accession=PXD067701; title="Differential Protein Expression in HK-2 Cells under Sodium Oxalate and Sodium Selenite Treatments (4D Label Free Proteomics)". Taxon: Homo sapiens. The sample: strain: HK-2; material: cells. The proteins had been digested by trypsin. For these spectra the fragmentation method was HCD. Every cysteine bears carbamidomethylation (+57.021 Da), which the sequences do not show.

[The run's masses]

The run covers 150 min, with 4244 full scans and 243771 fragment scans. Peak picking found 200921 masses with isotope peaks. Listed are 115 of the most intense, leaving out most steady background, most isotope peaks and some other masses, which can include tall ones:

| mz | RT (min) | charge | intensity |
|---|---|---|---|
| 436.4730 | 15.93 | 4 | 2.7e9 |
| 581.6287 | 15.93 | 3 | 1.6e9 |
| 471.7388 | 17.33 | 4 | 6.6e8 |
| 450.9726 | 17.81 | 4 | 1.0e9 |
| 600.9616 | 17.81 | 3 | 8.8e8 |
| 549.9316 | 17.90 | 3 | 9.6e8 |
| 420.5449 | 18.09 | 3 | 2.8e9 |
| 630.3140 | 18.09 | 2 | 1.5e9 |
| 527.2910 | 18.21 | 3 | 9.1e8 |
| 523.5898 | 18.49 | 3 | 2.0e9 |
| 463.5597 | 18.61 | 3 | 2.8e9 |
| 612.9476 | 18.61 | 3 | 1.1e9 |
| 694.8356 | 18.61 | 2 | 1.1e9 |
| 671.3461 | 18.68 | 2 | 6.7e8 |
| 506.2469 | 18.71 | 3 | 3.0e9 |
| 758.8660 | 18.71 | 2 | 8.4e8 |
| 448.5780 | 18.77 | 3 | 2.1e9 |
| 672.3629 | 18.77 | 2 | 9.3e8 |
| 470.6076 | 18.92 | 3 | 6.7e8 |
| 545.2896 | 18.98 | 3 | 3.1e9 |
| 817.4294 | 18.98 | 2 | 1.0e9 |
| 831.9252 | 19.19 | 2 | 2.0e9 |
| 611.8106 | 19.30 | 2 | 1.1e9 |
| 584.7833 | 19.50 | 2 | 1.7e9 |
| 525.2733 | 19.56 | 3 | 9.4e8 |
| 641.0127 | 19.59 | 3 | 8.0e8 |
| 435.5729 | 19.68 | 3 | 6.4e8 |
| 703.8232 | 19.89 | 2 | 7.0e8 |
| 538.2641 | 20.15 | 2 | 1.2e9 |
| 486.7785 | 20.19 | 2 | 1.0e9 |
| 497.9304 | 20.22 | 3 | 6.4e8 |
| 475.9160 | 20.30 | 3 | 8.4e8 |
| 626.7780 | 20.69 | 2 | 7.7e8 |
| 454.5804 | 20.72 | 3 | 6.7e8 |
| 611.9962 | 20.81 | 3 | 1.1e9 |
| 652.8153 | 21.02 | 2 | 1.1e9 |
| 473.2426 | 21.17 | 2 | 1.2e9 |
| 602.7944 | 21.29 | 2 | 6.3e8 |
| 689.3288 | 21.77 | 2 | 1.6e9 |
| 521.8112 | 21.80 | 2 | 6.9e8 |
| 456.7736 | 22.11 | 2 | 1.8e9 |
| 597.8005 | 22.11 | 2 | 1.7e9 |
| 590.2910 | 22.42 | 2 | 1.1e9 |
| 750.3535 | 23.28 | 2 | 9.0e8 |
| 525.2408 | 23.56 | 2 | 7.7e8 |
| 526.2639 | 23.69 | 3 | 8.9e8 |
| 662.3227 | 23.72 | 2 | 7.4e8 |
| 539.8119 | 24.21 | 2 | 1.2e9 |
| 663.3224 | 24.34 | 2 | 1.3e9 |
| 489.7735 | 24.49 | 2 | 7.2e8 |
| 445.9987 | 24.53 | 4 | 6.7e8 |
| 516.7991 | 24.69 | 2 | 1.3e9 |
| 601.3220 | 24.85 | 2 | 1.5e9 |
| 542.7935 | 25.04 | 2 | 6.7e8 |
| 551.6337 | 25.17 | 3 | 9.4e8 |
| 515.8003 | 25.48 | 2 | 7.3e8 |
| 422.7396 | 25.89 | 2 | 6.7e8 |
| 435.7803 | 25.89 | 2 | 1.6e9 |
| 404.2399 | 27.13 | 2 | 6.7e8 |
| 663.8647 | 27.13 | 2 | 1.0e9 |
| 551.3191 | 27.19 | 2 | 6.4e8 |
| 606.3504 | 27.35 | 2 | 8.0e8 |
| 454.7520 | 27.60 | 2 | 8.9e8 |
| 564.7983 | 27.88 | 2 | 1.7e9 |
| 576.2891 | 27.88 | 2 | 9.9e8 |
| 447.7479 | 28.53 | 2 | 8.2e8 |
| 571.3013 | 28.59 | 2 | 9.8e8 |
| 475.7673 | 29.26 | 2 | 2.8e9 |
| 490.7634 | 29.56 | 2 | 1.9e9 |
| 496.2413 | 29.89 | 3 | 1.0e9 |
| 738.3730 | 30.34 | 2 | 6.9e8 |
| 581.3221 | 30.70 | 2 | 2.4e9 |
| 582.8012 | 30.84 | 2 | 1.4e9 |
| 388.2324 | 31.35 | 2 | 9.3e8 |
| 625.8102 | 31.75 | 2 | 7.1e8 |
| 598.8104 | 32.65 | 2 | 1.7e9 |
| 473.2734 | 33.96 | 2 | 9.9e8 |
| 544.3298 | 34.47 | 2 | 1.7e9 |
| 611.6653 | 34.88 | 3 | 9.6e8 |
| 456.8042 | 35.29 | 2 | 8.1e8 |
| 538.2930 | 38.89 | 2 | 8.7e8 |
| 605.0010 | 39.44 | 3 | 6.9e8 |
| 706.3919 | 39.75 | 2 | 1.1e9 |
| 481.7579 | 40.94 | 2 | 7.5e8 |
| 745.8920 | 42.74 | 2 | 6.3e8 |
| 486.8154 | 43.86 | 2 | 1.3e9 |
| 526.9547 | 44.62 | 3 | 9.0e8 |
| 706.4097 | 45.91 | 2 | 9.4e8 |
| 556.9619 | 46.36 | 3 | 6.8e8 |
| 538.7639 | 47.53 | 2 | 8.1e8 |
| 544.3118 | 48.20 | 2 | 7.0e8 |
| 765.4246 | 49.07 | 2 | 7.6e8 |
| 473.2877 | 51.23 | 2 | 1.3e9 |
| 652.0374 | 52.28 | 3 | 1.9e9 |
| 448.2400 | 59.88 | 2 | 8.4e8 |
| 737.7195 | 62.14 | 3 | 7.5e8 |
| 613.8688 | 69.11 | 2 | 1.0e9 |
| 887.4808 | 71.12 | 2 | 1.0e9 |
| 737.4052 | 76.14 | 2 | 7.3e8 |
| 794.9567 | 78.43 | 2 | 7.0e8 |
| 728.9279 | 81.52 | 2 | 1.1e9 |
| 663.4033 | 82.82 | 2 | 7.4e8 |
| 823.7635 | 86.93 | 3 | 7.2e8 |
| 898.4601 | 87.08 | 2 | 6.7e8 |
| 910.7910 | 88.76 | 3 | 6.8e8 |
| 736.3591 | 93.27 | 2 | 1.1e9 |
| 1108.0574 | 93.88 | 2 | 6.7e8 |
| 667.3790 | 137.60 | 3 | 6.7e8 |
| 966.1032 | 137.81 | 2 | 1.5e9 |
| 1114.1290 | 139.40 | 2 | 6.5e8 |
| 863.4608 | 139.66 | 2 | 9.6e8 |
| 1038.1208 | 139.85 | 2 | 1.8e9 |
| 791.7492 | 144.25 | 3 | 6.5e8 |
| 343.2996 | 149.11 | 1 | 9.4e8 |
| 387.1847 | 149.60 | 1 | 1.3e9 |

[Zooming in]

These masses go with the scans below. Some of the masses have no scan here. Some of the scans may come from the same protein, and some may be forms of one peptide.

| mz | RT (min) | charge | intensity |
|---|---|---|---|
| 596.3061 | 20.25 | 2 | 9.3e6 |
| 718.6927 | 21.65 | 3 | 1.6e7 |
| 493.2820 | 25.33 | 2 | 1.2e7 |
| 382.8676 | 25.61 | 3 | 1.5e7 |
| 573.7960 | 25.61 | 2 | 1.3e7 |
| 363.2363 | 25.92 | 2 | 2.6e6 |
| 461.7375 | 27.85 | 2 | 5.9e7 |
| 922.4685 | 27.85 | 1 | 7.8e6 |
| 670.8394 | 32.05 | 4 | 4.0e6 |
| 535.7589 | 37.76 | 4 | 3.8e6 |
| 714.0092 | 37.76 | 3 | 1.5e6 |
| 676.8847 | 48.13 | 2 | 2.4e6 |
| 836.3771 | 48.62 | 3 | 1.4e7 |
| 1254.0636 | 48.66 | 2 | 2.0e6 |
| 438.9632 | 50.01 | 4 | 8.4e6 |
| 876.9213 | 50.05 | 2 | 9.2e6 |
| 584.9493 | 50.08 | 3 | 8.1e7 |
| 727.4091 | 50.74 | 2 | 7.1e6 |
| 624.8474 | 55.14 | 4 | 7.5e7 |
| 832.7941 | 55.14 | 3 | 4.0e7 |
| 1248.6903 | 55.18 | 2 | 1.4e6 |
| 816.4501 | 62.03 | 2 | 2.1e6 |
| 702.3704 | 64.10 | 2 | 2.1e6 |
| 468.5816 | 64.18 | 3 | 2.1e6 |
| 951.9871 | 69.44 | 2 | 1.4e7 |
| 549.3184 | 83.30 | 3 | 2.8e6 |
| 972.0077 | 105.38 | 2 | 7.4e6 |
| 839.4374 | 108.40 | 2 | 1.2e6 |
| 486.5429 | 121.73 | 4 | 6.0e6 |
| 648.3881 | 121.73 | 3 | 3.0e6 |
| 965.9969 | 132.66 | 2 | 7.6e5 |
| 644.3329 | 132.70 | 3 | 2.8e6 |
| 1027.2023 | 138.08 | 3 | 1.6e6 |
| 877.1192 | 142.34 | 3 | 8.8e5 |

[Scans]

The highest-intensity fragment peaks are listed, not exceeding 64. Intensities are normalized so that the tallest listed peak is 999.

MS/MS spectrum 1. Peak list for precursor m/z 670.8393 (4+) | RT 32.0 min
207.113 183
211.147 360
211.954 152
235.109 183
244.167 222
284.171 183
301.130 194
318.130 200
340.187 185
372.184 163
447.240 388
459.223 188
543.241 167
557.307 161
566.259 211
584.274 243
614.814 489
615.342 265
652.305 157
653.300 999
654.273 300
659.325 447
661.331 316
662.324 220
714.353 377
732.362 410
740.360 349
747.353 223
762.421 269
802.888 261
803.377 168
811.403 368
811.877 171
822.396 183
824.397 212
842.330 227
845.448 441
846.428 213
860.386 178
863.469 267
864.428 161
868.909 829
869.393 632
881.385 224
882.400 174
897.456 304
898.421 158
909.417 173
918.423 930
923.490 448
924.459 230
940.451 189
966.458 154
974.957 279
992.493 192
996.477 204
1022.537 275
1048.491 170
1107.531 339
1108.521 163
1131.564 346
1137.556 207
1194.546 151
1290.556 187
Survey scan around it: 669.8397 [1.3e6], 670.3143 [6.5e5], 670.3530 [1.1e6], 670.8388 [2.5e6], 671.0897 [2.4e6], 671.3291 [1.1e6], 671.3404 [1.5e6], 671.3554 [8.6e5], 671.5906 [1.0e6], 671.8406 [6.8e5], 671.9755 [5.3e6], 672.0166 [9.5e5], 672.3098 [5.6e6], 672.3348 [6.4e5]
Top hit: PLEGTSFIVDQANRPHCVPDYHK
Confidence: 99%
Source protein: Zyxin (ZYX, Q15942)
Ions assigned: b2 at 211.15 | y2 at 284.17 | b3 at 340.19 | y3 at 447.24 | y5 at 659.33 | b7-H2O at 714.35 | b7 at 732.36 | y6-H2O at 740.36 | y12++ at 747.35 | y13-NH3++ at 802.89 | y13++ at 811.40 | b8 at 845.45 | y14-NH3++ at 860.39 | y14++ at 868.91 | y15-H2O++ at 909.42 | y7 at 918.42 | y16-NH3++ at 966.46 | y16++ at 974.96 | y17++ at 1048.49 | b20-H2O++ at 1108.52

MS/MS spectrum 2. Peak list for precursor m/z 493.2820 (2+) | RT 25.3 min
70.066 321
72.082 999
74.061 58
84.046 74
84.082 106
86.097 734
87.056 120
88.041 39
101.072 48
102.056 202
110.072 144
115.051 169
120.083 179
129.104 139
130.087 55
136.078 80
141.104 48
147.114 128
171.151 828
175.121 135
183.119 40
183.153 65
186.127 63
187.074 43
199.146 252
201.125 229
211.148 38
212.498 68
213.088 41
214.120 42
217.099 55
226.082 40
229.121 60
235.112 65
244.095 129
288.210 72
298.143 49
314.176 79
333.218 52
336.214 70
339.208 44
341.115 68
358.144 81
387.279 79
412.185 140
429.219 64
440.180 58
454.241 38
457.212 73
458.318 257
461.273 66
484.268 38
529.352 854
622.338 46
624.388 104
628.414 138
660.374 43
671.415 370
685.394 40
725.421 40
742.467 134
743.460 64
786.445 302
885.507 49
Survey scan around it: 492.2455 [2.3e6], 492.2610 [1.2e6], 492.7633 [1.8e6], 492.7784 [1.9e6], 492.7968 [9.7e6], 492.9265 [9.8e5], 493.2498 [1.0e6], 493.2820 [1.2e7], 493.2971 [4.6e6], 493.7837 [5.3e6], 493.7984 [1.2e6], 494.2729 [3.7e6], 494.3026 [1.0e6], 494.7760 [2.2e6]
Top hit: GGENVAAVLR
Confidence: 99%
Source protein: 2-hydroxyacyl-CoA lyase 2 (ILVBL, A1L0T0)
Ions assigned: immonium V at 72.08 | immonium E-H2O at 84.05 | immonium L/I at 86.10 | a2 at 87.06 | immonium E at 102.06 | b2 at 115.05 | y1 at 175.12 | internal-NV-CO at 186.13 | internal-GE at 187.07 | internal-NV at 214.12 | b3-H2O at 226.08 | b3 at 244.10 | y2 at 288.21 | b4-NH3 at 341.12 | b4 at 358.14 | y3 at 387.28 | b5-NH3 at 440.18 | b5 at 457.21 | y4 at 458.32 | p-H2O++ at 484.27 | y5 at 529.35 | y6 at 628.41 | y7 at 742.47

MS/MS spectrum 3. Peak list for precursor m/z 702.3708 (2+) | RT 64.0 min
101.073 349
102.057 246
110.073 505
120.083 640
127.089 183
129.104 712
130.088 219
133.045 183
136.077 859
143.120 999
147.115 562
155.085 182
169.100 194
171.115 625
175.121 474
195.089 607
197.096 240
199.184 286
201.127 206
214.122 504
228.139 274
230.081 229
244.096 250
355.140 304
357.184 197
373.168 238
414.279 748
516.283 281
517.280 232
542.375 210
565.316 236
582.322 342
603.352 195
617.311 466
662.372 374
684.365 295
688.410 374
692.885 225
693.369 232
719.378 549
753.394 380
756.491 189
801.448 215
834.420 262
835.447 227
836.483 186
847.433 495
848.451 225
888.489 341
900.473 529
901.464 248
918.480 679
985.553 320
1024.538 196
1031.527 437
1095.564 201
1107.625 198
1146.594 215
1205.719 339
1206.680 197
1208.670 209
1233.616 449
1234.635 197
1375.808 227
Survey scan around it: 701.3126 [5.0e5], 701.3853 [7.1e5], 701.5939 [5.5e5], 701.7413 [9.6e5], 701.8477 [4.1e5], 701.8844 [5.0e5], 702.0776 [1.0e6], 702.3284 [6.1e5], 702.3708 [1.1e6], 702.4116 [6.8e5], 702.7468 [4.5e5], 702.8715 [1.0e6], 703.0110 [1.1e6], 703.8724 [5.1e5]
Top hit: GISDLAQHYLMR
Confidence: 99%
Source protein: T-complex protein 1 subunit gamma (CCT3, P49368)
Ions assigned: immonium Q at 101.07 | immonium H at 110.07 | immonium Y at 136.08 | a2 at 143.12 | b2 at 171.12 | y1 at 175.12 | b4 at 373.17 | y8++ at 516.28 | y4 at 582.32 | y10++ at 617.31 | p-H2O++ at 693.37 | y5 at 719.38 | y6 at 847.43 | y7 at 918.48 | y9 at 1146.59 | y10 at 1233.62

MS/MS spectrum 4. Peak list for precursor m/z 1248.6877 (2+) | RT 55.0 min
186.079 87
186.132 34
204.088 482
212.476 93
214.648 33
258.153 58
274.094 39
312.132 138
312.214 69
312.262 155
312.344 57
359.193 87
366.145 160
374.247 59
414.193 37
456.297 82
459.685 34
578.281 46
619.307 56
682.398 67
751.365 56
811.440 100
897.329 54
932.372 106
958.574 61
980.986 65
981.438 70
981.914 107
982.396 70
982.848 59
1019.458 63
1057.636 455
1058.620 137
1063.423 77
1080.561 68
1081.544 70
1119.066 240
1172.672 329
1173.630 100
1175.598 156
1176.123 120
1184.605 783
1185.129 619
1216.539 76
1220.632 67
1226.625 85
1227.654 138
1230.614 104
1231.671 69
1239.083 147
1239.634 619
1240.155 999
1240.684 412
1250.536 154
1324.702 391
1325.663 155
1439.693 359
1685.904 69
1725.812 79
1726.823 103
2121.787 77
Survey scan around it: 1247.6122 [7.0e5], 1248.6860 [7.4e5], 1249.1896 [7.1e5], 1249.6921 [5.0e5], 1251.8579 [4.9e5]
Top hit: IVSRPEELREDDVGTGAGLLEIK
Confidence: 90%
Source protein: T-complex protein 1 subunit gamma (CCT3, P49368)
Ions assigned: b4 at 456.30 | b6 at 682.40 | b7 at 811.44 | y10 at 958.57 | y11 at 1057.64 | b21++ at 1119.07 | y12 at 1172.67 | b22++ at 1175.60 | p-NH3++ at 1240.16 | b11 at 1324.70 | b12 at 1439.69 | y16 at 1685.90

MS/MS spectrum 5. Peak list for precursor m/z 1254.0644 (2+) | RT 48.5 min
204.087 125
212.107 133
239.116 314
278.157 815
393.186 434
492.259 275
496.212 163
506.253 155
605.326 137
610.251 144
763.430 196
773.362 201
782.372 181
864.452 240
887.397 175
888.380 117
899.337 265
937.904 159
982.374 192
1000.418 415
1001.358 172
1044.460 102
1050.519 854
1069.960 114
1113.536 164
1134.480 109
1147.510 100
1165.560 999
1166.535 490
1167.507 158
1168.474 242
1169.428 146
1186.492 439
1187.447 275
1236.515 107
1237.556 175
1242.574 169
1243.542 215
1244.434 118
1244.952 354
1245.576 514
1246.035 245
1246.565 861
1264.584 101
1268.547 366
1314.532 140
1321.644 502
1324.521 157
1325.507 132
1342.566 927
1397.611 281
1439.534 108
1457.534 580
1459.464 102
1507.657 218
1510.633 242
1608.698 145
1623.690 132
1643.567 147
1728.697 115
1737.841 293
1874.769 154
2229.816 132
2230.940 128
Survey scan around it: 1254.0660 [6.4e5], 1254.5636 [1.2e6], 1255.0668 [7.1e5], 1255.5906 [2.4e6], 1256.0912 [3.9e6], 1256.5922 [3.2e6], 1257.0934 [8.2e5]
Top hit: HTQENCETWGVN[Deamidated]GETGTLVDMK
Confidence: 99%
Source protein: T-complex protein 1 subunit gamma (CCT3, P49368)
Ions assigned: b2 at 239.12 | y2 at 278.16 | y3 at 393.19 | y4 at 492.26 | b4 at 496.21 | y5 at 605.33 | b5 at 610.25 | y8 at 864.45 | b7 at 899.34 | b8-H2O at 982.37 | y10 at 1050.52 | y11-H2O at 1147.51 | y11 at 1165.56 | b9-H2O at 1168.47 | b9-NH3 at 1169.43 | y12 at 1264.58 | y13 at 1321.64 | b11-H2O at 1324.52 | b11-NH3 at 1325.51 | b11 at 1342.57 | y16 at 1737.84

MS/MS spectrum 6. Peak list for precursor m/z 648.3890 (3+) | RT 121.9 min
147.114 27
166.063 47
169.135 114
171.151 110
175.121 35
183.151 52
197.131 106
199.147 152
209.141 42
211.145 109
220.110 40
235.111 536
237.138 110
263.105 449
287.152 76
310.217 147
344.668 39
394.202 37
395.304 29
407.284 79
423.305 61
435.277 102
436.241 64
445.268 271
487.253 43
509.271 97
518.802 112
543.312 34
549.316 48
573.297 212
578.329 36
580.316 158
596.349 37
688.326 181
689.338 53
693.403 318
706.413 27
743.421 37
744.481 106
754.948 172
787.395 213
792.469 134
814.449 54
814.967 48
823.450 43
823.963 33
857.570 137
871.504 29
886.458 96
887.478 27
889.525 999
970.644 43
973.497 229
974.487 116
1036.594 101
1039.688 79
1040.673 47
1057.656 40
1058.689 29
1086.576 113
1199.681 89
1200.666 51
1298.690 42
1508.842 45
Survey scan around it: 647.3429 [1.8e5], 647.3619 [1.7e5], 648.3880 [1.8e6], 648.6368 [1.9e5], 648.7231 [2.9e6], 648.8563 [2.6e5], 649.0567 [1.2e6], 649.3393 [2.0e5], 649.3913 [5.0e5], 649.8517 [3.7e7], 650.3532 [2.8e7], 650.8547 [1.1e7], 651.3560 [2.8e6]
Top hit: VVVHPLVLLSVVDHFNR
Confidence: 99%
Source protein: 26S proteasome non-ATPase regulatory subunit 7 (PSMD7, P51665)
Ions assigned: a2 at 171.15 | y1 at 175.12 | b2 at 199.15 | y4++ at 287.15 | internal-PLV at 310.22 | y5++ at 344.67 | y6++ at 394.20 | a4 at 407.28 | internal-PLVL at 423.31 | b4 at 435.28 | y3 at 436.24 | y8++ at 487.25 | y14+++ at 549.32 | y4 at 573.30 | y5 at 688.33 | y12++ at 706.41 | b7 at 744.48 | y13++ at 754.95 | y6 at 787.40 | y14-NH3++ at 814.97 | b8 at 857.57 | y7 at 886.46 | b9 at 970.64 | y8 at 973.50 | b10-H2O at 1039.69 | y9 at 1086.58 | y10 at 1199.68

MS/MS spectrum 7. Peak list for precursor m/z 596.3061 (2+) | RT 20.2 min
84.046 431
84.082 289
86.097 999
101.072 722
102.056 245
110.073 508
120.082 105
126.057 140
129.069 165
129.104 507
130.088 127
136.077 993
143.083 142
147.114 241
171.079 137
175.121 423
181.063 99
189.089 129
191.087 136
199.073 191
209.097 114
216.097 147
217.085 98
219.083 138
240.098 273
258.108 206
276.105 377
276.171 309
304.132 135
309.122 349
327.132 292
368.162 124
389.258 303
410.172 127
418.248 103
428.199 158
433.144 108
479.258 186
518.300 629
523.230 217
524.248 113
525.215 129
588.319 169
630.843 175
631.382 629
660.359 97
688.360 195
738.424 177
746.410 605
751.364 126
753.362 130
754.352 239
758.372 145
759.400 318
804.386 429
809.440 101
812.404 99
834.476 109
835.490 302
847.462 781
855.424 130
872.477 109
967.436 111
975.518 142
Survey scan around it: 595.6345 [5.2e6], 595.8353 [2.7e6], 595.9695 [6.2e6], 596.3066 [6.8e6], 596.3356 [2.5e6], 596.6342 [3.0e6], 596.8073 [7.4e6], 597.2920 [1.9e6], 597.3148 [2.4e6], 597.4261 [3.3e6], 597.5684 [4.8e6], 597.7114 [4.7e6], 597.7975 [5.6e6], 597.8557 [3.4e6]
Top hit: ESQTDIEITR
Confidence: 99%
Source protein: T-complex protein 1 subunit gamma (CCT3, P49368)
Ions assigned: immonium E-H2O at 84.05 | immonium L/I at 86.10 | immonium Q at 101.07 | a1 at 102.06 | y1 at 175.12 | a2 at 189.09 | b2-H2O at 199.07 | b2 at 217.09 | y2 at 276.17 | b3-H2O at 327.13 | y3 at 389.26 | y8-H2O++ at 479.26 | y4 at 518.30 | y5 at 631.38 | y6 at 746.41 | y7 at 847.46 | y8 at 975.52

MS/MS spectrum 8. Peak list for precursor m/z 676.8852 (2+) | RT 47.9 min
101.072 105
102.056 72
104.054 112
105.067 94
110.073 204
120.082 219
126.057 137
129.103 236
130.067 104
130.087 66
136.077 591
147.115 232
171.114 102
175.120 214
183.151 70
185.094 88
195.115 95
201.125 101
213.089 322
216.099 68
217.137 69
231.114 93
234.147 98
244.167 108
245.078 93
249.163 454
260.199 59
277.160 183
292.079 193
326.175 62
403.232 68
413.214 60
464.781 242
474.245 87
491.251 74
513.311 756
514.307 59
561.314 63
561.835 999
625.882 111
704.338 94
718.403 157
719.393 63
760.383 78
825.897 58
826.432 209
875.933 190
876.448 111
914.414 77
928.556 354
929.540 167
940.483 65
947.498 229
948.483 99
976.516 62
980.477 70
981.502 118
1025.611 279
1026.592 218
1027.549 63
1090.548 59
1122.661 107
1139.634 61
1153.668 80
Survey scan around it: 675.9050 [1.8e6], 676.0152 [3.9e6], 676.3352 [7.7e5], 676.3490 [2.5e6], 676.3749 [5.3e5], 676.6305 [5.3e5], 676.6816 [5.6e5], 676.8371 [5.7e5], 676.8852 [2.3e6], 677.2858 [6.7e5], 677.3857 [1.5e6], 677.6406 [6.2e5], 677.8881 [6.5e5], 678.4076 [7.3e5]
Top hit: ETPPPLASLNVSK
Confidence: 99%
Source protein: Protein LSM12 (LSM12, Q3MHD2)
Ions assigned: a1 at 102.06 | y1-H2O at 129.10 | y1-NH3 at 130.09 | y1 at 147.12 | b2-H2O at 213.09 | y2 at 234.15 | y9++ at 464.78 | y10++ at 513.31 | y11++ at 561.84 | y9 at 928.56 | y10 at 1025.61 | y11 at 1122.66

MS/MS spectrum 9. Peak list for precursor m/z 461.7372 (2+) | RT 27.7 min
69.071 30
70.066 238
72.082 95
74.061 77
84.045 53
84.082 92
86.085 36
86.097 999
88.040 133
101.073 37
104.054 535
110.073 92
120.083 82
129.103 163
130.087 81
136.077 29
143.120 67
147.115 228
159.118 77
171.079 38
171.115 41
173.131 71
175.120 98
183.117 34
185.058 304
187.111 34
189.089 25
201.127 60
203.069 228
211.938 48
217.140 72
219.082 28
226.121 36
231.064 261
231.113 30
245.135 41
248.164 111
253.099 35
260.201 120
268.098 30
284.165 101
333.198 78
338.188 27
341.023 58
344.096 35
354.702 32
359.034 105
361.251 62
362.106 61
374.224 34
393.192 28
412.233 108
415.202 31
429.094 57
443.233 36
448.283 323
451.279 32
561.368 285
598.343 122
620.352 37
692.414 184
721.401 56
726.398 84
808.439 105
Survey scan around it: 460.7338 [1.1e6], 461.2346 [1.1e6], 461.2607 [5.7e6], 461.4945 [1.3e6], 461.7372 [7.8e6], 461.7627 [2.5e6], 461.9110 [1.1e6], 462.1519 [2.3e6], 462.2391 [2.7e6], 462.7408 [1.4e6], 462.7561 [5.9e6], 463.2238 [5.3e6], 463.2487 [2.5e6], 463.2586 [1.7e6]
Top hit: DDMISTLK
Confidence: 99%
Source protein: T-complex protein 1 subunit gamma (CCT3, P49368)
Ions assigned: immonium T at 74.06 | immonium K-NH3 at 84.08 | immonium L/I at 86.10 | a1 at 88.04 | immonium M at 104.05 | y1-H2O at 129.10 | y1-NH3 at 130.09 | y1 at 147.12 | internal-ST-H2O at 171.08 | internal-IS-CO at 173.13 | internal-IS-H2O at 183.12 | internal-ST at 189.09 | internal-IS at 201.13 | a2 at 203.07 | internal-MI-CO at 217.14 | b2 at 231.06 | internal-MI at 245.14 | y2 at 260.20 | b3-H2O at 344.10 | y3 at 361.25 | b3 at 362.11 | y4 at 448.28 | y5 at 561.37 | y6 at 692.41

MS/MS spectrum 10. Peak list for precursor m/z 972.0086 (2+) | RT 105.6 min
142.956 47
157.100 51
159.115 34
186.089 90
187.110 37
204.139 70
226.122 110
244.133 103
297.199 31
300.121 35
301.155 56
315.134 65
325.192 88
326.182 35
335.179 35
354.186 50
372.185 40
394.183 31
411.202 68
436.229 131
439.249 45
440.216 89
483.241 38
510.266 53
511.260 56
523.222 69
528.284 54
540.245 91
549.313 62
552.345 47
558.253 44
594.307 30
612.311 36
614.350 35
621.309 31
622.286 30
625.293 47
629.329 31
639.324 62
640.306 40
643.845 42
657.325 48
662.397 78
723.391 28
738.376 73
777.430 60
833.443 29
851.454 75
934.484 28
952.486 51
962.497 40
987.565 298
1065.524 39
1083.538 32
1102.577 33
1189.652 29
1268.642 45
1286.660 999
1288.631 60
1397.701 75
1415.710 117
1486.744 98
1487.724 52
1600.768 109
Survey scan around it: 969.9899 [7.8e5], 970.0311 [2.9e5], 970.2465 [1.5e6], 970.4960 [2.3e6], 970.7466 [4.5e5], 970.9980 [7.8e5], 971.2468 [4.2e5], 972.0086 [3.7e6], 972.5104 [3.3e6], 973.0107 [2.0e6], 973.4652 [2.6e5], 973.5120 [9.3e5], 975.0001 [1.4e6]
Top hit: EAGRSRAHYLHHFSFK
Confidence: 60%
Source protein: GPI-linked NAD(P)(+)--arginine ADP-ribosyltransferase 1 (ART1, P52961), if the peptide is right
Ions assigned: y4-H2O at 510.27 | y4-NH3 at 511.26 | y4 at 528.28 | b6-H2O at 639.32 | b6-NH3 at 640.31 | y10-H2O at 1268.64 | y10 at 1286.66 | b12-H2O at 1397.70 | b12 at 1415.71

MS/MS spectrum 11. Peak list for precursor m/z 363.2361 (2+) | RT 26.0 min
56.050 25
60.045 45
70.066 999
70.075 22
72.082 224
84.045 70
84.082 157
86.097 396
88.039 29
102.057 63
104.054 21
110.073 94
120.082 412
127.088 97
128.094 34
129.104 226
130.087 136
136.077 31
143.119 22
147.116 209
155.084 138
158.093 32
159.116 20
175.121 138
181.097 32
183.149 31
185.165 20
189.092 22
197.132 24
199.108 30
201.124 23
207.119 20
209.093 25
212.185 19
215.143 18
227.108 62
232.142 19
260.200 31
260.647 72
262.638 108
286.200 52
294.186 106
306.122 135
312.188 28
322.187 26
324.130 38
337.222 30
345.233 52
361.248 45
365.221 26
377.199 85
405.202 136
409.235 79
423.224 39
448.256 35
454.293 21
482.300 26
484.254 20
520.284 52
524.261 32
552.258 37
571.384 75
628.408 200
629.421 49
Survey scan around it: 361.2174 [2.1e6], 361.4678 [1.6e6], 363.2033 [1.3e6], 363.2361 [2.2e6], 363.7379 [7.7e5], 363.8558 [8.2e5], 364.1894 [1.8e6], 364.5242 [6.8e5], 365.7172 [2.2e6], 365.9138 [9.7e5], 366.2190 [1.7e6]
Top hit: PGPLTLK
Confidence: 95%
Source protein: Zyxin (ZYX, Q15942)
Ions assigned: immonium P at 70.07 | immonium K-NH3 at 84.08 | immonium L/I at 86.10 | a2 at 127.09 | y1-H2O at 129.10 | y1-NH3 at 130.09 | y1 at 147.12 | b2 at 155.08 | internal-LT-H2O at 197.13 | internal-LT at 215.14 | y2 at 260.20 | y5++ at 286.20 | y3 at 361.25 | b4 at 365.22 | b5-H2O at 448.26 | y5 at 571.38 | y6 at 628.41

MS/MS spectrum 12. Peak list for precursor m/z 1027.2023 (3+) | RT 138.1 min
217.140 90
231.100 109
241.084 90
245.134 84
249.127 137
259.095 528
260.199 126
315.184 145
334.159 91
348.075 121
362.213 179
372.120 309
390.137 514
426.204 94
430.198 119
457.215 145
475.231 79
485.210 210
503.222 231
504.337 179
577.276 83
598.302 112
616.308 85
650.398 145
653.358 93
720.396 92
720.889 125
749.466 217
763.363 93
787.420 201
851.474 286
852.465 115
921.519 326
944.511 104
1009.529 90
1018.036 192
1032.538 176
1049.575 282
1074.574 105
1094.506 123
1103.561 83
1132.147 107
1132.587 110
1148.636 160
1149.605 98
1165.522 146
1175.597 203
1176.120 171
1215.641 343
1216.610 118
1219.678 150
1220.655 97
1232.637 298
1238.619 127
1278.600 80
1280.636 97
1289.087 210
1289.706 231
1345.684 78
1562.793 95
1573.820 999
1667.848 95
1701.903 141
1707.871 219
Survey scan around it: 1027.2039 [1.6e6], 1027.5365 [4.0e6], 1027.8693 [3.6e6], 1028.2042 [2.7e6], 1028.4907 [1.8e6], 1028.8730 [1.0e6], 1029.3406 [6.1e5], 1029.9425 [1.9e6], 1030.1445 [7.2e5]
Top hit: EEMLLNSDIFWKPQEAVQGDVGSFVLK
Confidence: 99%
Source protein: 2-hydroxyacyl-CoA lyase 2 (ILVBL, A1L0T0)
Ions assigned: internal-ML-CO at 217.14 | a2 at 231.10 | b2-H2O at 241.08 | internal-ML at 245.13 | b2 at 259.10 | y2 at 260.20 | internal-WK at 315.18 | internal-FW at 334.16 | b3-H2O at 372.12 | b3 at 390.14 | internal-PQEA at 426.20 | internal-LNSD at 430.20 | b4-H2O at 485.21 | b4 at 503.22 | b5-H2O at 598.30 | b5 at 616.31 | y6 at 650.40 | y7 at 749.47 | y15++ at 787.42 | y16++ at 851.47 | y9 at 921.52 | y17++ at 944.51 | y18-NH3++ at 1009.53 | y18++ at 1018.04 | y10-NH3 at 1032.54 | y10 at 1049.58 | y19++ at 1074.57 | y11 at 1148.64 | y21++ at 1175.60 | y12 at 1219.68 | y22++ at 1232.64 | b23-H2O++ at 1278.60 | y15 at 1573.82 | y16 at 1701.90

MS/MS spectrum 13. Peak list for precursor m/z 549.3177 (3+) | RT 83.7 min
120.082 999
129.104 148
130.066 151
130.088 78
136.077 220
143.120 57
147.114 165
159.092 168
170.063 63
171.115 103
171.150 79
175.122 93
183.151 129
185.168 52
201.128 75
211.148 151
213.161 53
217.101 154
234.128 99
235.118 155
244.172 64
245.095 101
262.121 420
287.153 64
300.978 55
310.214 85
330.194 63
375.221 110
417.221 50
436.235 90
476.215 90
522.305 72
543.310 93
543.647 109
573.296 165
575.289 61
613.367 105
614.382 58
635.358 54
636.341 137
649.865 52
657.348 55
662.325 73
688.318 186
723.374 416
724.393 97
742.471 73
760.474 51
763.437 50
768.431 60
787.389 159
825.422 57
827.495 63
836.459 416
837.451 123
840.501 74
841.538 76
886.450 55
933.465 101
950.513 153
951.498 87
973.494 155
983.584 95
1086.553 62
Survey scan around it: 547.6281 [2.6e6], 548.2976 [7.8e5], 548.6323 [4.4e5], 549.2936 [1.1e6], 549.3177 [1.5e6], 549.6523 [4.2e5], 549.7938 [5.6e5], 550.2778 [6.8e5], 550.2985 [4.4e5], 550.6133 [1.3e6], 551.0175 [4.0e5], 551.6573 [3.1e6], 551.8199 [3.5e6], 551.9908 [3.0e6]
Compared with scan 6, this peptide measures about 297.21 Da lighter. Shared peaks include that scan's y3, y4, y4++, y5, y6, y7, y8 and y9.
Top hit: HPLVLLSVVDHFNR
Confidence: 99%
Source protein: 26S proteasome non-ATPase regulatory subunit 7 (PSMD7, P51665)
Ions assigned: immonium F at 120.08 | y1 at 175.12 | b2 at 235.12 | y4++ at 287.15 | internal-PLV at 310.21 | b3-H2O at 330.19 | y3 at 436.24 | p-H2O+++ at 543.31 | p-H2O+++ iso1 at 543.65 | y4 at 573.30 | y11++ at 649.87 | y5 at 688.32 | b7-H2O at 742.47 | b7 at 760.47 | y6 at 787.39 | b8-H2O at 841.54 | y7 at 886.45 | y8 at 973.49 | y9 at 1086.55

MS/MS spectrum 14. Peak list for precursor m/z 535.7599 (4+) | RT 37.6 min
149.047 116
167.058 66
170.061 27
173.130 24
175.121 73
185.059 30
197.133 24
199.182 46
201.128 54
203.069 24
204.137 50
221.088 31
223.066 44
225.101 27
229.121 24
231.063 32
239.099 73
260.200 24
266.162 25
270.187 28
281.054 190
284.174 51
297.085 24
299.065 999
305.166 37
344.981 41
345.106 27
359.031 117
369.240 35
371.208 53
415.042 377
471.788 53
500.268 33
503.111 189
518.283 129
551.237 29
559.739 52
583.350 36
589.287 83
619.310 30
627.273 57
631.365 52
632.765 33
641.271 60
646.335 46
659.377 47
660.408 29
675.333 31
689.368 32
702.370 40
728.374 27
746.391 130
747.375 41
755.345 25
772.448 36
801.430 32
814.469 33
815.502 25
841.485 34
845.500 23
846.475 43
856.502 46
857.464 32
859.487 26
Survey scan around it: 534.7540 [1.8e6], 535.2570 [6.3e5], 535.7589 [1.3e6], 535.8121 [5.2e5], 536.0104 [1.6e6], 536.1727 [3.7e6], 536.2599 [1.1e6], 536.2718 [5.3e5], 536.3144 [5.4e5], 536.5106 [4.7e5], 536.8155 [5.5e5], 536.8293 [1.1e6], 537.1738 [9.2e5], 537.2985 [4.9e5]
Top hit: GDSKKDDEENYLDLFSHK
Confidence: 90%
Source protein: KH domain-containing, RNA-binding, signal transduction-associated protein 1 (KHDRBS1, Q07666)
Ions assigned: y2-H2O at 266.16 | y2 at 284.17 | y3 at 371.21 | y4-H2O at 500.27 | y4 at 518.28 | b10++ at 559.74 | y5 at 631.37 | b11-NH3++ at 632.77 | b11++ at 641.27 | y6-H2O at 728.37 | y6 at 746.39 | y12++ at 755.35 | y7 at 859.49

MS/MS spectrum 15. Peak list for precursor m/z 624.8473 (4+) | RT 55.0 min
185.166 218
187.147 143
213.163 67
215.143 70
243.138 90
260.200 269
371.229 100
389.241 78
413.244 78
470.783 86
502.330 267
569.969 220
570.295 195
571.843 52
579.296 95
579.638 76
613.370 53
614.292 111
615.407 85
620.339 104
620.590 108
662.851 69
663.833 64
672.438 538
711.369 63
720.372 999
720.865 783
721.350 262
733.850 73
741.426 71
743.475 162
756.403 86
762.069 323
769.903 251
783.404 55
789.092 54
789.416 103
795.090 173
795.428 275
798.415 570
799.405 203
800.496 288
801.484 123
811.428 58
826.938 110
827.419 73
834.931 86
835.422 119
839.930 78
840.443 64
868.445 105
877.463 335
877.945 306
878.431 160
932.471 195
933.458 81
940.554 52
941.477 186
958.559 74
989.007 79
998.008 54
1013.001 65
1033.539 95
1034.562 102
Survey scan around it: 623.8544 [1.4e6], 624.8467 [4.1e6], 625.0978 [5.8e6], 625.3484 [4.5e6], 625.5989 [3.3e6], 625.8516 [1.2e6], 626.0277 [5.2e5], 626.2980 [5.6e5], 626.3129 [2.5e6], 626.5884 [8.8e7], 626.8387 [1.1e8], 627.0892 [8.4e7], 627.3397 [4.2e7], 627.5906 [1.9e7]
Top hit: IVSRPEELREDDVGTGAGLLEIK
Confidence: 99%
Source protein: T-complex protein 1 subunit gamma (CCT3, P49368)
Ions assigned: a2 at 185.17 | b2 at 213.16 | internal-EL-CO at 215.14 | internal-EL at 243.14 | y2 at 260.20 | y3-H2O at 371.23 | y3 at 389.24 | internal-GLLE at 413.24 | y10-H2O++ at 470.78 | y4 at 502.33 | y5 at 615.41 | p-H2O++++ at 620.34 | p-NH3++++ at 620.59 | b11++ at 662.85 | y6 at 672.44 | b12-H2O++ at 711.37 | b12++ at 720.37 | y7 at 743.48 | y21+++ at 762.07 | b13++ at 769.90 | b14-H2O++ at 789.42 | y22+++ at 795.09 | y22+++ iso1 at 795.43 | b14++ at 798.42 | y8 at 800.50 | b7 at 811.43 | y16-NH3++ at 834.93 | b15-H2O++ at 839.93 | b16-H2O++ at 868.45 | b16++ at 877.46 | b18-H2O++ at 932.47 | y10-H2O at 940.55 | b18++ at 941.48 | y10 at 958.56 | b19-H2O++ at 989.01 | b19++ at 998.01

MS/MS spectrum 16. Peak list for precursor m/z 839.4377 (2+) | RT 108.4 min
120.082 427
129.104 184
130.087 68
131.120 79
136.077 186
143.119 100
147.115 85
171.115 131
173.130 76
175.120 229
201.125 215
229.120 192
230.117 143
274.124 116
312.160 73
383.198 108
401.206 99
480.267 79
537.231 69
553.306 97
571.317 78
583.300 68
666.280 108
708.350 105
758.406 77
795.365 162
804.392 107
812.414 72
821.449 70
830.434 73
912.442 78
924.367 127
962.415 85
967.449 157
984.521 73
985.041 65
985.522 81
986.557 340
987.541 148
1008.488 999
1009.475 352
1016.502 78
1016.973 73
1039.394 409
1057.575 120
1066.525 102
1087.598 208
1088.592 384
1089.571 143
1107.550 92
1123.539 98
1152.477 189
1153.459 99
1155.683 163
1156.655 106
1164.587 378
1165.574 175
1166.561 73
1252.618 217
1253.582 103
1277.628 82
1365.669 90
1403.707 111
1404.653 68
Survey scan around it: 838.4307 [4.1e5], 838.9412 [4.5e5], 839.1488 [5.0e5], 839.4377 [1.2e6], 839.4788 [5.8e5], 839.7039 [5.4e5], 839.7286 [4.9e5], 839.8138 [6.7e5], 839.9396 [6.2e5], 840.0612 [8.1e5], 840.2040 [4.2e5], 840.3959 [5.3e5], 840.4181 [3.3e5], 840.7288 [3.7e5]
Top hit: AVETLGVPCFLGGMAR
Confidence: 90%
Source protein: 2-hydroxyacyl-CoA lyase 2 (ILVBL, A1L0T0)
Ions assigned: immonium F at 120.08 | a2 at 143.12 | b2 at 171.12 | y1 at 175.12 | b4-H2O at 383.20 | b4 at 401.21 | b6-H2O at 553.31 | b6 at 571.32 | p-H2O++ at 830.43 | y9 at 1008.49 | y10 at 1107.55 | y11 at 1164.59

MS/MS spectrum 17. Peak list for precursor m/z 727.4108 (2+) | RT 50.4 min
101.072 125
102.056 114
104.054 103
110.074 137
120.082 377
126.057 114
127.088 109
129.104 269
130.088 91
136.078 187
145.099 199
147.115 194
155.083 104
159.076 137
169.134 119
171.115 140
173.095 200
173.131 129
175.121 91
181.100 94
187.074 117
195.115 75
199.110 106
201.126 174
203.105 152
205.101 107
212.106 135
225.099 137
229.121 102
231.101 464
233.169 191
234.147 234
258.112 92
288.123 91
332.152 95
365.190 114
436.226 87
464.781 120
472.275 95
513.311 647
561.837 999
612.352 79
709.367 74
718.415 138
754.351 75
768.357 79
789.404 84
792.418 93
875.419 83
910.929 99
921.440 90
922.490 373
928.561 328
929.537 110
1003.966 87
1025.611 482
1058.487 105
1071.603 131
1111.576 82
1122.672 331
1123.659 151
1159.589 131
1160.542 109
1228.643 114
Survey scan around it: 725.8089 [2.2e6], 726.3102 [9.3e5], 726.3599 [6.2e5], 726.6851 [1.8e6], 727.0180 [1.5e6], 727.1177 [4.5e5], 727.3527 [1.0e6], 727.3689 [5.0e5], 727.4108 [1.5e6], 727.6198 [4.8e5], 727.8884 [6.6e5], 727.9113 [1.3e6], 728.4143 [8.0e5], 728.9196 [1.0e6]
Relative to scan 8, the neutral mass is about 101.05 Da heavier. Shared peaks include that scan's y1, y2, y9, y9++, y10, y10++, y11 and y11++.
Top hit: TETPPPLASLNVSK
Confidence: 99%
Source protein: Protein LSM12 (LSM12, Q3MHD2)
Ions assigned: immonium E at 102.06 | y1-H2O at 129.10 | y1-NH3 at 130.09 | y1 at 147.12 | internal-TP-CO at 171.12 | internal-SL-CO at 173.13 | internal-TP-H2O at 181.10 | internal-PP at 195.12 | internal-TP at 199.11 | internal-SL at 201.13 | a2 at 203.11 | b2 at 231.10 | y2 at 234.15 | b3 at 332.15 | y9++ at 464.78 | y10++ at 513.31 | y11++ at 561.84 | y12++ at 612.35 | y7 at 718.42 | y9 at 928.56 | y10 at 1025.61 | y11 at 1122.67

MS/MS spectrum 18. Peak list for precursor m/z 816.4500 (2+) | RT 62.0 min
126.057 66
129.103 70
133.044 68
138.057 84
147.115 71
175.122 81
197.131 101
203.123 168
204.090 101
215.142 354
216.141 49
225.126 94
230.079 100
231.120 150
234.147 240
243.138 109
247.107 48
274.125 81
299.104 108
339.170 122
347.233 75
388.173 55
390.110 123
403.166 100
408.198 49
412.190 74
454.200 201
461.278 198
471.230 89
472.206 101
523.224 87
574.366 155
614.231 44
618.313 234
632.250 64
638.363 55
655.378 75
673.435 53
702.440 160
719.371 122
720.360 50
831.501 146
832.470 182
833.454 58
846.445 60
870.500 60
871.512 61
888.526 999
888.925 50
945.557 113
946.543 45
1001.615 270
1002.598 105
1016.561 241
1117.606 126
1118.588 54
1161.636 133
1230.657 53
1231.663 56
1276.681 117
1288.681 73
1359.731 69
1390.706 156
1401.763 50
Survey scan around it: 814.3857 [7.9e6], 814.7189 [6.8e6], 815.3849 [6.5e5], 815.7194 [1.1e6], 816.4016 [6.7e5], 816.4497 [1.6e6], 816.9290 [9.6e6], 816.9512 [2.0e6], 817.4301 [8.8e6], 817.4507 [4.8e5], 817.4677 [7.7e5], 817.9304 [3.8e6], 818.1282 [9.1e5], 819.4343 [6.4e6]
Top hit: MVLGSQALLTPTSADK
Confidence: 90%
Source protein: 2-hydroxyacyl-CoA lyase 2 (ILVBL, A1L0T0)
Ions assigned: y1-H2O at 129.10 | y1 at 147.12 | a2 at 203.12 | b2 at 231.12 | y6 at 618.31 | y7 at 719.37 | y10 at 1016.56 | y12 at 1231.66 | y13 at 1288.68 | y14 at 1401.76

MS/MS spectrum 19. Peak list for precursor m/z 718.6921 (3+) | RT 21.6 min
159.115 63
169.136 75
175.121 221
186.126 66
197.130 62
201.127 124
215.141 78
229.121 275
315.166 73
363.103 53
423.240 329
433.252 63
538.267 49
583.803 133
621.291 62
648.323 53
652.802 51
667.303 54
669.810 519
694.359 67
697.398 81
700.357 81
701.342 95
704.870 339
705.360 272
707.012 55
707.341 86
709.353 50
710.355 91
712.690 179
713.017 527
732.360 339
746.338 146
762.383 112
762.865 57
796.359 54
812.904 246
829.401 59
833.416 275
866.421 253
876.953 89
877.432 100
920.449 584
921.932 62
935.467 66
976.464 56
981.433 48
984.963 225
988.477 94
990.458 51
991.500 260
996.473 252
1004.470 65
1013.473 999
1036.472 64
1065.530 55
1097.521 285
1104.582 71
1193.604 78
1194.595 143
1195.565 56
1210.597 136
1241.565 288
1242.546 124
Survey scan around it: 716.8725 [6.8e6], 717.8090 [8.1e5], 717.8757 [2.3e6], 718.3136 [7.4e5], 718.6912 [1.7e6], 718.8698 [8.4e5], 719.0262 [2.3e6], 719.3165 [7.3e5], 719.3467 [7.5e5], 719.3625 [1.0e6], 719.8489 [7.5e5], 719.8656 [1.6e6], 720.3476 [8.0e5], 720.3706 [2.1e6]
Top hit: KGESQTDIEITREEDFTR
Confidence: 99%
Source protein: T-complex protein 1 subunit gamma (CCT3, P49368)
Ions assigned: y1 at 175.12 | b2 at 186.13 | internal-IT-H2O at 197.13 | internal-DI-CO at 201.13 | internal-IT at 215.14 | internal-DI at 229.12 | b3 at 315.17 | y3 at 423.24 | y4 at 538.27 | y9++ at 583.80 | y10++ at 648.32 | y5 at 667.30 | y11++ at 704.87 | p-H2O+++ at 712.69 | p-NH3+++ at 713.02 | b7 at 746.34 | y12++ at 762.38 | y6 at 796.36 | y13++ at 812.90 | b15++ at 866.42 | y15++ at 920.45 | y16-NH3++ at 976.46 | y16++ at 984.96 | b9 at 988.48 | b17++ at 990.46 | y17-H2O++ at 1004.47 | y17++ at 1013.47 | y8-NH3 at 1036.47

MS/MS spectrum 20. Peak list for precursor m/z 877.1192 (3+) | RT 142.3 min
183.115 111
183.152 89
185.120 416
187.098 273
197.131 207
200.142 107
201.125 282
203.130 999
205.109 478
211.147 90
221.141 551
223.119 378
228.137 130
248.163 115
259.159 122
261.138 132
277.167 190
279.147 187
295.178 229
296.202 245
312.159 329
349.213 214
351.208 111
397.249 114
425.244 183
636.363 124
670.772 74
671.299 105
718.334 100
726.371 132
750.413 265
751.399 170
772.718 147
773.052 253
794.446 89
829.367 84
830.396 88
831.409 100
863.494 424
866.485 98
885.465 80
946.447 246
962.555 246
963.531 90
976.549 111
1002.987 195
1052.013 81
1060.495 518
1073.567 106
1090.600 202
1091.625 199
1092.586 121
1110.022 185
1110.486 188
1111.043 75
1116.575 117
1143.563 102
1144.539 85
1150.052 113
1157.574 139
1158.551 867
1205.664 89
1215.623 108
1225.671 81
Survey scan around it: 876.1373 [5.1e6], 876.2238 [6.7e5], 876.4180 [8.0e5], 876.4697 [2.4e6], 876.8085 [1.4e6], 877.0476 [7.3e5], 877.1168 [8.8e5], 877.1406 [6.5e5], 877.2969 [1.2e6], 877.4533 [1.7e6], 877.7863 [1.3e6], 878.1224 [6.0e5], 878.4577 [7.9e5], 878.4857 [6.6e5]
Top hit: ISIPVDISDSDMMLNIINSSITTK + a sodium ion in place of a proton (+21.982 Da) (site open)
Confidence: 90%
Source protein: T-complex protein 1 subunit gamma (CCT3, P49368)
Ions assigned: b2-H2O at 183.12 | b2 at 201.13 | y2 at 248.16 | b3-H2O at 296.20 | internal-PVD at 312.16 | y3 at 349.21 | internal-SIPV at 397.25 | internal-IPVD at 425.24 | y6 at 636.36 | y7 at 750.41 | y8 at 863.49 | y17++ at 946.45 | y9 at 976.55 | y18++ at 1002.99 | y19++ at 1060.50 | y10-NH3 at 1073.57 | y10 at 1090.60 | y20++ at 1110.02 | y21-NH3++ at 1150.05 | y21++ at 1158.55

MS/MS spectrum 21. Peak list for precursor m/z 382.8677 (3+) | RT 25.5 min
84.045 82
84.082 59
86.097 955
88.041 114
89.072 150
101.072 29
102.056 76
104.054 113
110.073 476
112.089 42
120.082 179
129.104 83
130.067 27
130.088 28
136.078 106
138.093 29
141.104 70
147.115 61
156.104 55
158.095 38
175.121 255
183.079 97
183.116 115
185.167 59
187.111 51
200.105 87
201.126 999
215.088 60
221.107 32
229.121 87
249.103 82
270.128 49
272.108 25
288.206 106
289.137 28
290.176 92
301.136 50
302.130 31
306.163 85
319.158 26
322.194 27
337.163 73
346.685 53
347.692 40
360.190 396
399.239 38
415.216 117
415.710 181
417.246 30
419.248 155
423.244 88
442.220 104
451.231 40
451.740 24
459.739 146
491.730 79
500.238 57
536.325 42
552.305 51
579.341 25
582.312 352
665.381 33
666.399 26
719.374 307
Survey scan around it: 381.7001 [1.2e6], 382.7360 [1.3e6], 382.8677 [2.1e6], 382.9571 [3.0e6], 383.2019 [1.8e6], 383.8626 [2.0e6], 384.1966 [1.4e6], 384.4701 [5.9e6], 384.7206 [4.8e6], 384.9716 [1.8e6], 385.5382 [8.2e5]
Relative to scan 3, this peptide measures about 257.15 Da lighter. The peaks in common include scan 3's y1, y4 and y5.
Top hit: DLAQHYLMR
Confidence: 99%
Source protein: T-complex protein 1 subunit gamma (CCT3, P49368)
Ions assigned: immonium Q-NH3 at 84.05 | immonium L/I at 86.10 | a1 at 88.04 | immonium Q at 101.07 | immonium M at 104.05 | immonium H at 110.07 | immonium R-NH3 at 112.09 | immonium Y at 136.08 | y1-NH3 at 158.10 | y1 at 175.12 | internal-AQ at 200.11 | a2 at 201.13 | b2 at 229.12 | y2-NH3 at 289.14 | y2 at 306.16 | internal-AQH at 337.16 | y5++ at 360.19 | y6-NH3++ at 415.71 | y3 at 419.25 | y7++ at 459.74 | y4 at 582.31 | y5 at 719.37

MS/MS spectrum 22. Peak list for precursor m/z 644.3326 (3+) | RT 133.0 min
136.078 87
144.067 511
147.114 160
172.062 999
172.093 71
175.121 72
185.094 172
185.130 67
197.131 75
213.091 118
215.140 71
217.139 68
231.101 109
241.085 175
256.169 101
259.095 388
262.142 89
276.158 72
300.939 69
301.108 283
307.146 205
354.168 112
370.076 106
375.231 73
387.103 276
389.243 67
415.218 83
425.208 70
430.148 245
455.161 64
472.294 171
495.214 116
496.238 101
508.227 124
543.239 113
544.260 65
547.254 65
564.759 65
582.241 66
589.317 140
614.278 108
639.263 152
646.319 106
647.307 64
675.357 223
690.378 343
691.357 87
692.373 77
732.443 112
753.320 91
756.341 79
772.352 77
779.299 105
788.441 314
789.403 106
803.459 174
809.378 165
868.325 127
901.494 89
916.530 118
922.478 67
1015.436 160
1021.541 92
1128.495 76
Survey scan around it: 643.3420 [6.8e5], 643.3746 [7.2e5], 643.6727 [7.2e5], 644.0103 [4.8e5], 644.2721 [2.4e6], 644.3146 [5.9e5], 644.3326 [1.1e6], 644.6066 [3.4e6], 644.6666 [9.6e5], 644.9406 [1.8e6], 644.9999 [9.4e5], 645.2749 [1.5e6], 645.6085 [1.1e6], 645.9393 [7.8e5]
Top hit: DPSFTHAMQLLTAEIEK
Confidence: 99%
Source protein: KH domain-containing, RNA-binding, signal transduction-associated protein 1 (KHDRBS1, Q07666)
Ions assigned: y1 at 147.11 | a2 at 185.09 | b2 at 213.09 | y2 at 276.16 | y3 at 389.24 | internal-LTAE at 415.22 | b9++ at 508.23 | b10++ at 564.76 | y5 at 589.32 | y6 at 690.38 | y12++ at 692.37 | b7 at 756.34 | y7 at 803.46 | y8 at 916.53 | b9 at 1015.44 | b10 at 1128.50

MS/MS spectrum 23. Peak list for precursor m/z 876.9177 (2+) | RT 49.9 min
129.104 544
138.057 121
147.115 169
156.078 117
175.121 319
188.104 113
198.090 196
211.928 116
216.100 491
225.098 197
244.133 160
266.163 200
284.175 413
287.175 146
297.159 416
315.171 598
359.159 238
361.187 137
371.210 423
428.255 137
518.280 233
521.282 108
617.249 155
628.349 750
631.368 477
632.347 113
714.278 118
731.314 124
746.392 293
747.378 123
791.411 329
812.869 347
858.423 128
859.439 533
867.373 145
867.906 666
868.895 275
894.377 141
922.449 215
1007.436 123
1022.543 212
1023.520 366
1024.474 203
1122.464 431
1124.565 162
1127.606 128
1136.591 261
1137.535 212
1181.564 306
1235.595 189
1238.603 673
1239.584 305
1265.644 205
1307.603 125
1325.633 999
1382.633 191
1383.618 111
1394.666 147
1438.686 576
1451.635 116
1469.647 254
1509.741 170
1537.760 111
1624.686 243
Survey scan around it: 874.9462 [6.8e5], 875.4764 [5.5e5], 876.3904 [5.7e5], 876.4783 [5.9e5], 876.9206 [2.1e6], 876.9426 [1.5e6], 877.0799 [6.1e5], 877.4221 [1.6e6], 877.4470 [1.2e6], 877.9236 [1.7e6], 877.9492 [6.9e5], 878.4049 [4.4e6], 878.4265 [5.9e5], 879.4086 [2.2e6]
Against scan 14, the neutral mass is about 387.19 Da lighter. Recurring here: that scan's y2, y3, y4, y5 and y6.
Top hit: KDDEENYLDLFSHK
Confidence: 99%
Source protein: KH domain-containing, RNA-binding, signal transduction-associated protein 1 (KHDRBS1, Q07666)
Ions assigned: y1-H2O at 129.10 | y1 at 147.12 | b2 at 244.13 | y2-H2O at 266.16 | y2 at 284.18 | b3 at 359.16 | y3 at 371.21 | y4 at 518.28 | b5 at 617.25 | y5 at 631.37 | b6-NH3 at 714.28 | y6 at 746.39 | y13++ at 812.87 | p-H2O++ at 867.91 | b8 at 1007.44 | y8 at 1022.54 | b9 at 1122.46 | y9 at 1136.59 | y10 at 1265.64 | b11 at 1382.63 | y11 at 1394.67 | b12-H2O at 1451.64 | b12 at 1469.65

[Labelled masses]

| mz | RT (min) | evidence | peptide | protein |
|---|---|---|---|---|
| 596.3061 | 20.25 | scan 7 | ESQTDIEITR | CCT3 |
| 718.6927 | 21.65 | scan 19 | KGESQTDIEITREEDFTR | CCT3 |
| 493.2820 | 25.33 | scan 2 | GGENVAAVLR | ILVBL |
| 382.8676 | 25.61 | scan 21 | DLAQHYLMR | CCT3 |
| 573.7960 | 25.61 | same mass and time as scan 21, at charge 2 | DLAQHYLMR | CCT3 |
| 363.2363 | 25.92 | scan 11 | PGPLTLK | ZYX |
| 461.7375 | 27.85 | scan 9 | DDMISTLK | CCT3 |
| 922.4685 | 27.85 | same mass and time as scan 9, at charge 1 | DDMISTLK | CCT3 |
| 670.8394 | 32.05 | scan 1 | PLEGTSFIVDQANRPHCVPDYHK | ZYX |
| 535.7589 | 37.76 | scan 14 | GDSKKDDEENYLDLFSHK | KHDRBS1 |
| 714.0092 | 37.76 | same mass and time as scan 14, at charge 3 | GDSKKDDEENYLDLFSHK | KHDRBS1 |
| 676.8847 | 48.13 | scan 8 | ETPPPLASLNVSK | LSM12 |
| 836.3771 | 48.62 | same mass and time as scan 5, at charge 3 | HTQENCETWGVN[Deamidated]GETGTLVDMK | CCT3 |
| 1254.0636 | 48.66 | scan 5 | HTQENCETWGVN[Deamidated]GETGTLVDMK | CCT3 |
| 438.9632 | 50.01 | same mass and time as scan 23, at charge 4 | KDDEENYLDLFSHK | KHDRBS1 |
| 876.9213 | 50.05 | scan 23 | KDDEENYLDLFSHK | KHDRBS1 |
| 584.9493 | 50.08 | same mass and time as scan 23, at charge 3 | KDDEENYLDLFSHK | KHDRBS1 |
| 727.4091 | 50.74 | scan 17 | TETPPPLASLNVSK | LSM12 |
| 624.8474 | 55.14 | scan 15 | IVSRPEELREDDVGTGAGLLEIK | CCT3 |
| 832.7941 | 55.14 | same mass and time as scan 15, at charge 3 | IVSRPEELREDDVGTGAGLLEIK | CCT3 |
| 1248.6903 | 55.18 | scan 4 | IVSRPEELREDDVGTGAGLLEIK | CCT3 |
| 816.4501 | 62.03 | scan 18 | MVLGSQALLTPTSADK | ILVBL |
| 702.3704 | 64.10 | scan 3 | GISDLAQHYLMR | CCT3 |
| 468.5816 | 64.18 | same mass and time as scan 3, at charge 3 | GISDLAQHYLMR | CCT3 |
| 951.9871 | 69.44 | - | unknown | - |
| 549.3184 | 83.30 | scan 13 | HPLVLLSVVDHFNR | PSMD7 |
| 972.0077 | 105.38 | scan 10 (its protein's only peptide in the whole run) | EAGRSRAHYLHHFSFK (uncertain) | ART1, if the peptide is right (rests on one peptide) |
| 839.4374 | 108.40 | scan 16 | AVETLGVPCFLGGMAR | ILVBL |
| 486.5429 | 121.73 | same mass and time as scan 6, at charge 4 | VVVHPLVLLSVVDHFNR | PSMD7 |
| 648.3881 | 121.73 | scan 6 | VVVHPLVLLSVVDHFNR | PSMD7 |
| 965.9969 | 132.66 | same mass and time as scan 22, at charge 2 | DPSFTHAMQLLTAEIEK | KHDRBS1 |
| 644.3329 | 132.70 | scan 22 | DPSFTHAMQLLTAEIEK | KHDRBS1 |
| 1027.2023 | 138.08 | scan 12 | EEMLLNSDIFWKPQEAVQGDVGSFVLK | ILVBL |
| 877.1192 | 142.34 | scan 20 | ISIPVDISDSDMMLNIINSSITTK and a sodium ion in place of a proton (+21.982 Da), position not fixed by the fragments | CCT3 |

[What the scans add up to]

- Scans 1 and 11: 2 peptides of Zyxin (ZYX, Q15942). These scans cover residues 348-354 and 476-498 of its 572 residues.
- Scans 2, 12, 16 and 18: 4 peptides of 2-hydroxyacyl-CoA lyase 2 (ILVBL, A1L0T0). These scans cover residues 54-63, 288-303, 307-322 and 378-404 of its 632 residues.
- Scans 3, 4, 5, 7, 9, 15, 19, 20 and 21: 8 peptides of T-complex protein 1 subunit gamma (CCT3, P49368). These scans cover residues 131-138, 140-163, 249-266, 295-306, 331-353 and 470-491 of its 545 residues.
- Scans 6 and 13: 2 peptides of 26S proteasome non-ATPase regulatory subunit 7 (PSMD7, P51665). These scans cover residues 9-25 of its 324 residues.
- Scans 8 and 17: 2 peptides of Protein LSM12 (LSM12, Q3MHD2). These scans cover residues 73-86 of its 195 residues.
- Scans 14, 22 and 23: 3 peptides of KH domain-containing, RNA-binding, signal transduction-associated protein 1 (KHDRBS1, Q07666). These scans cover residues 115-131 and 135-152 of its 443 residues.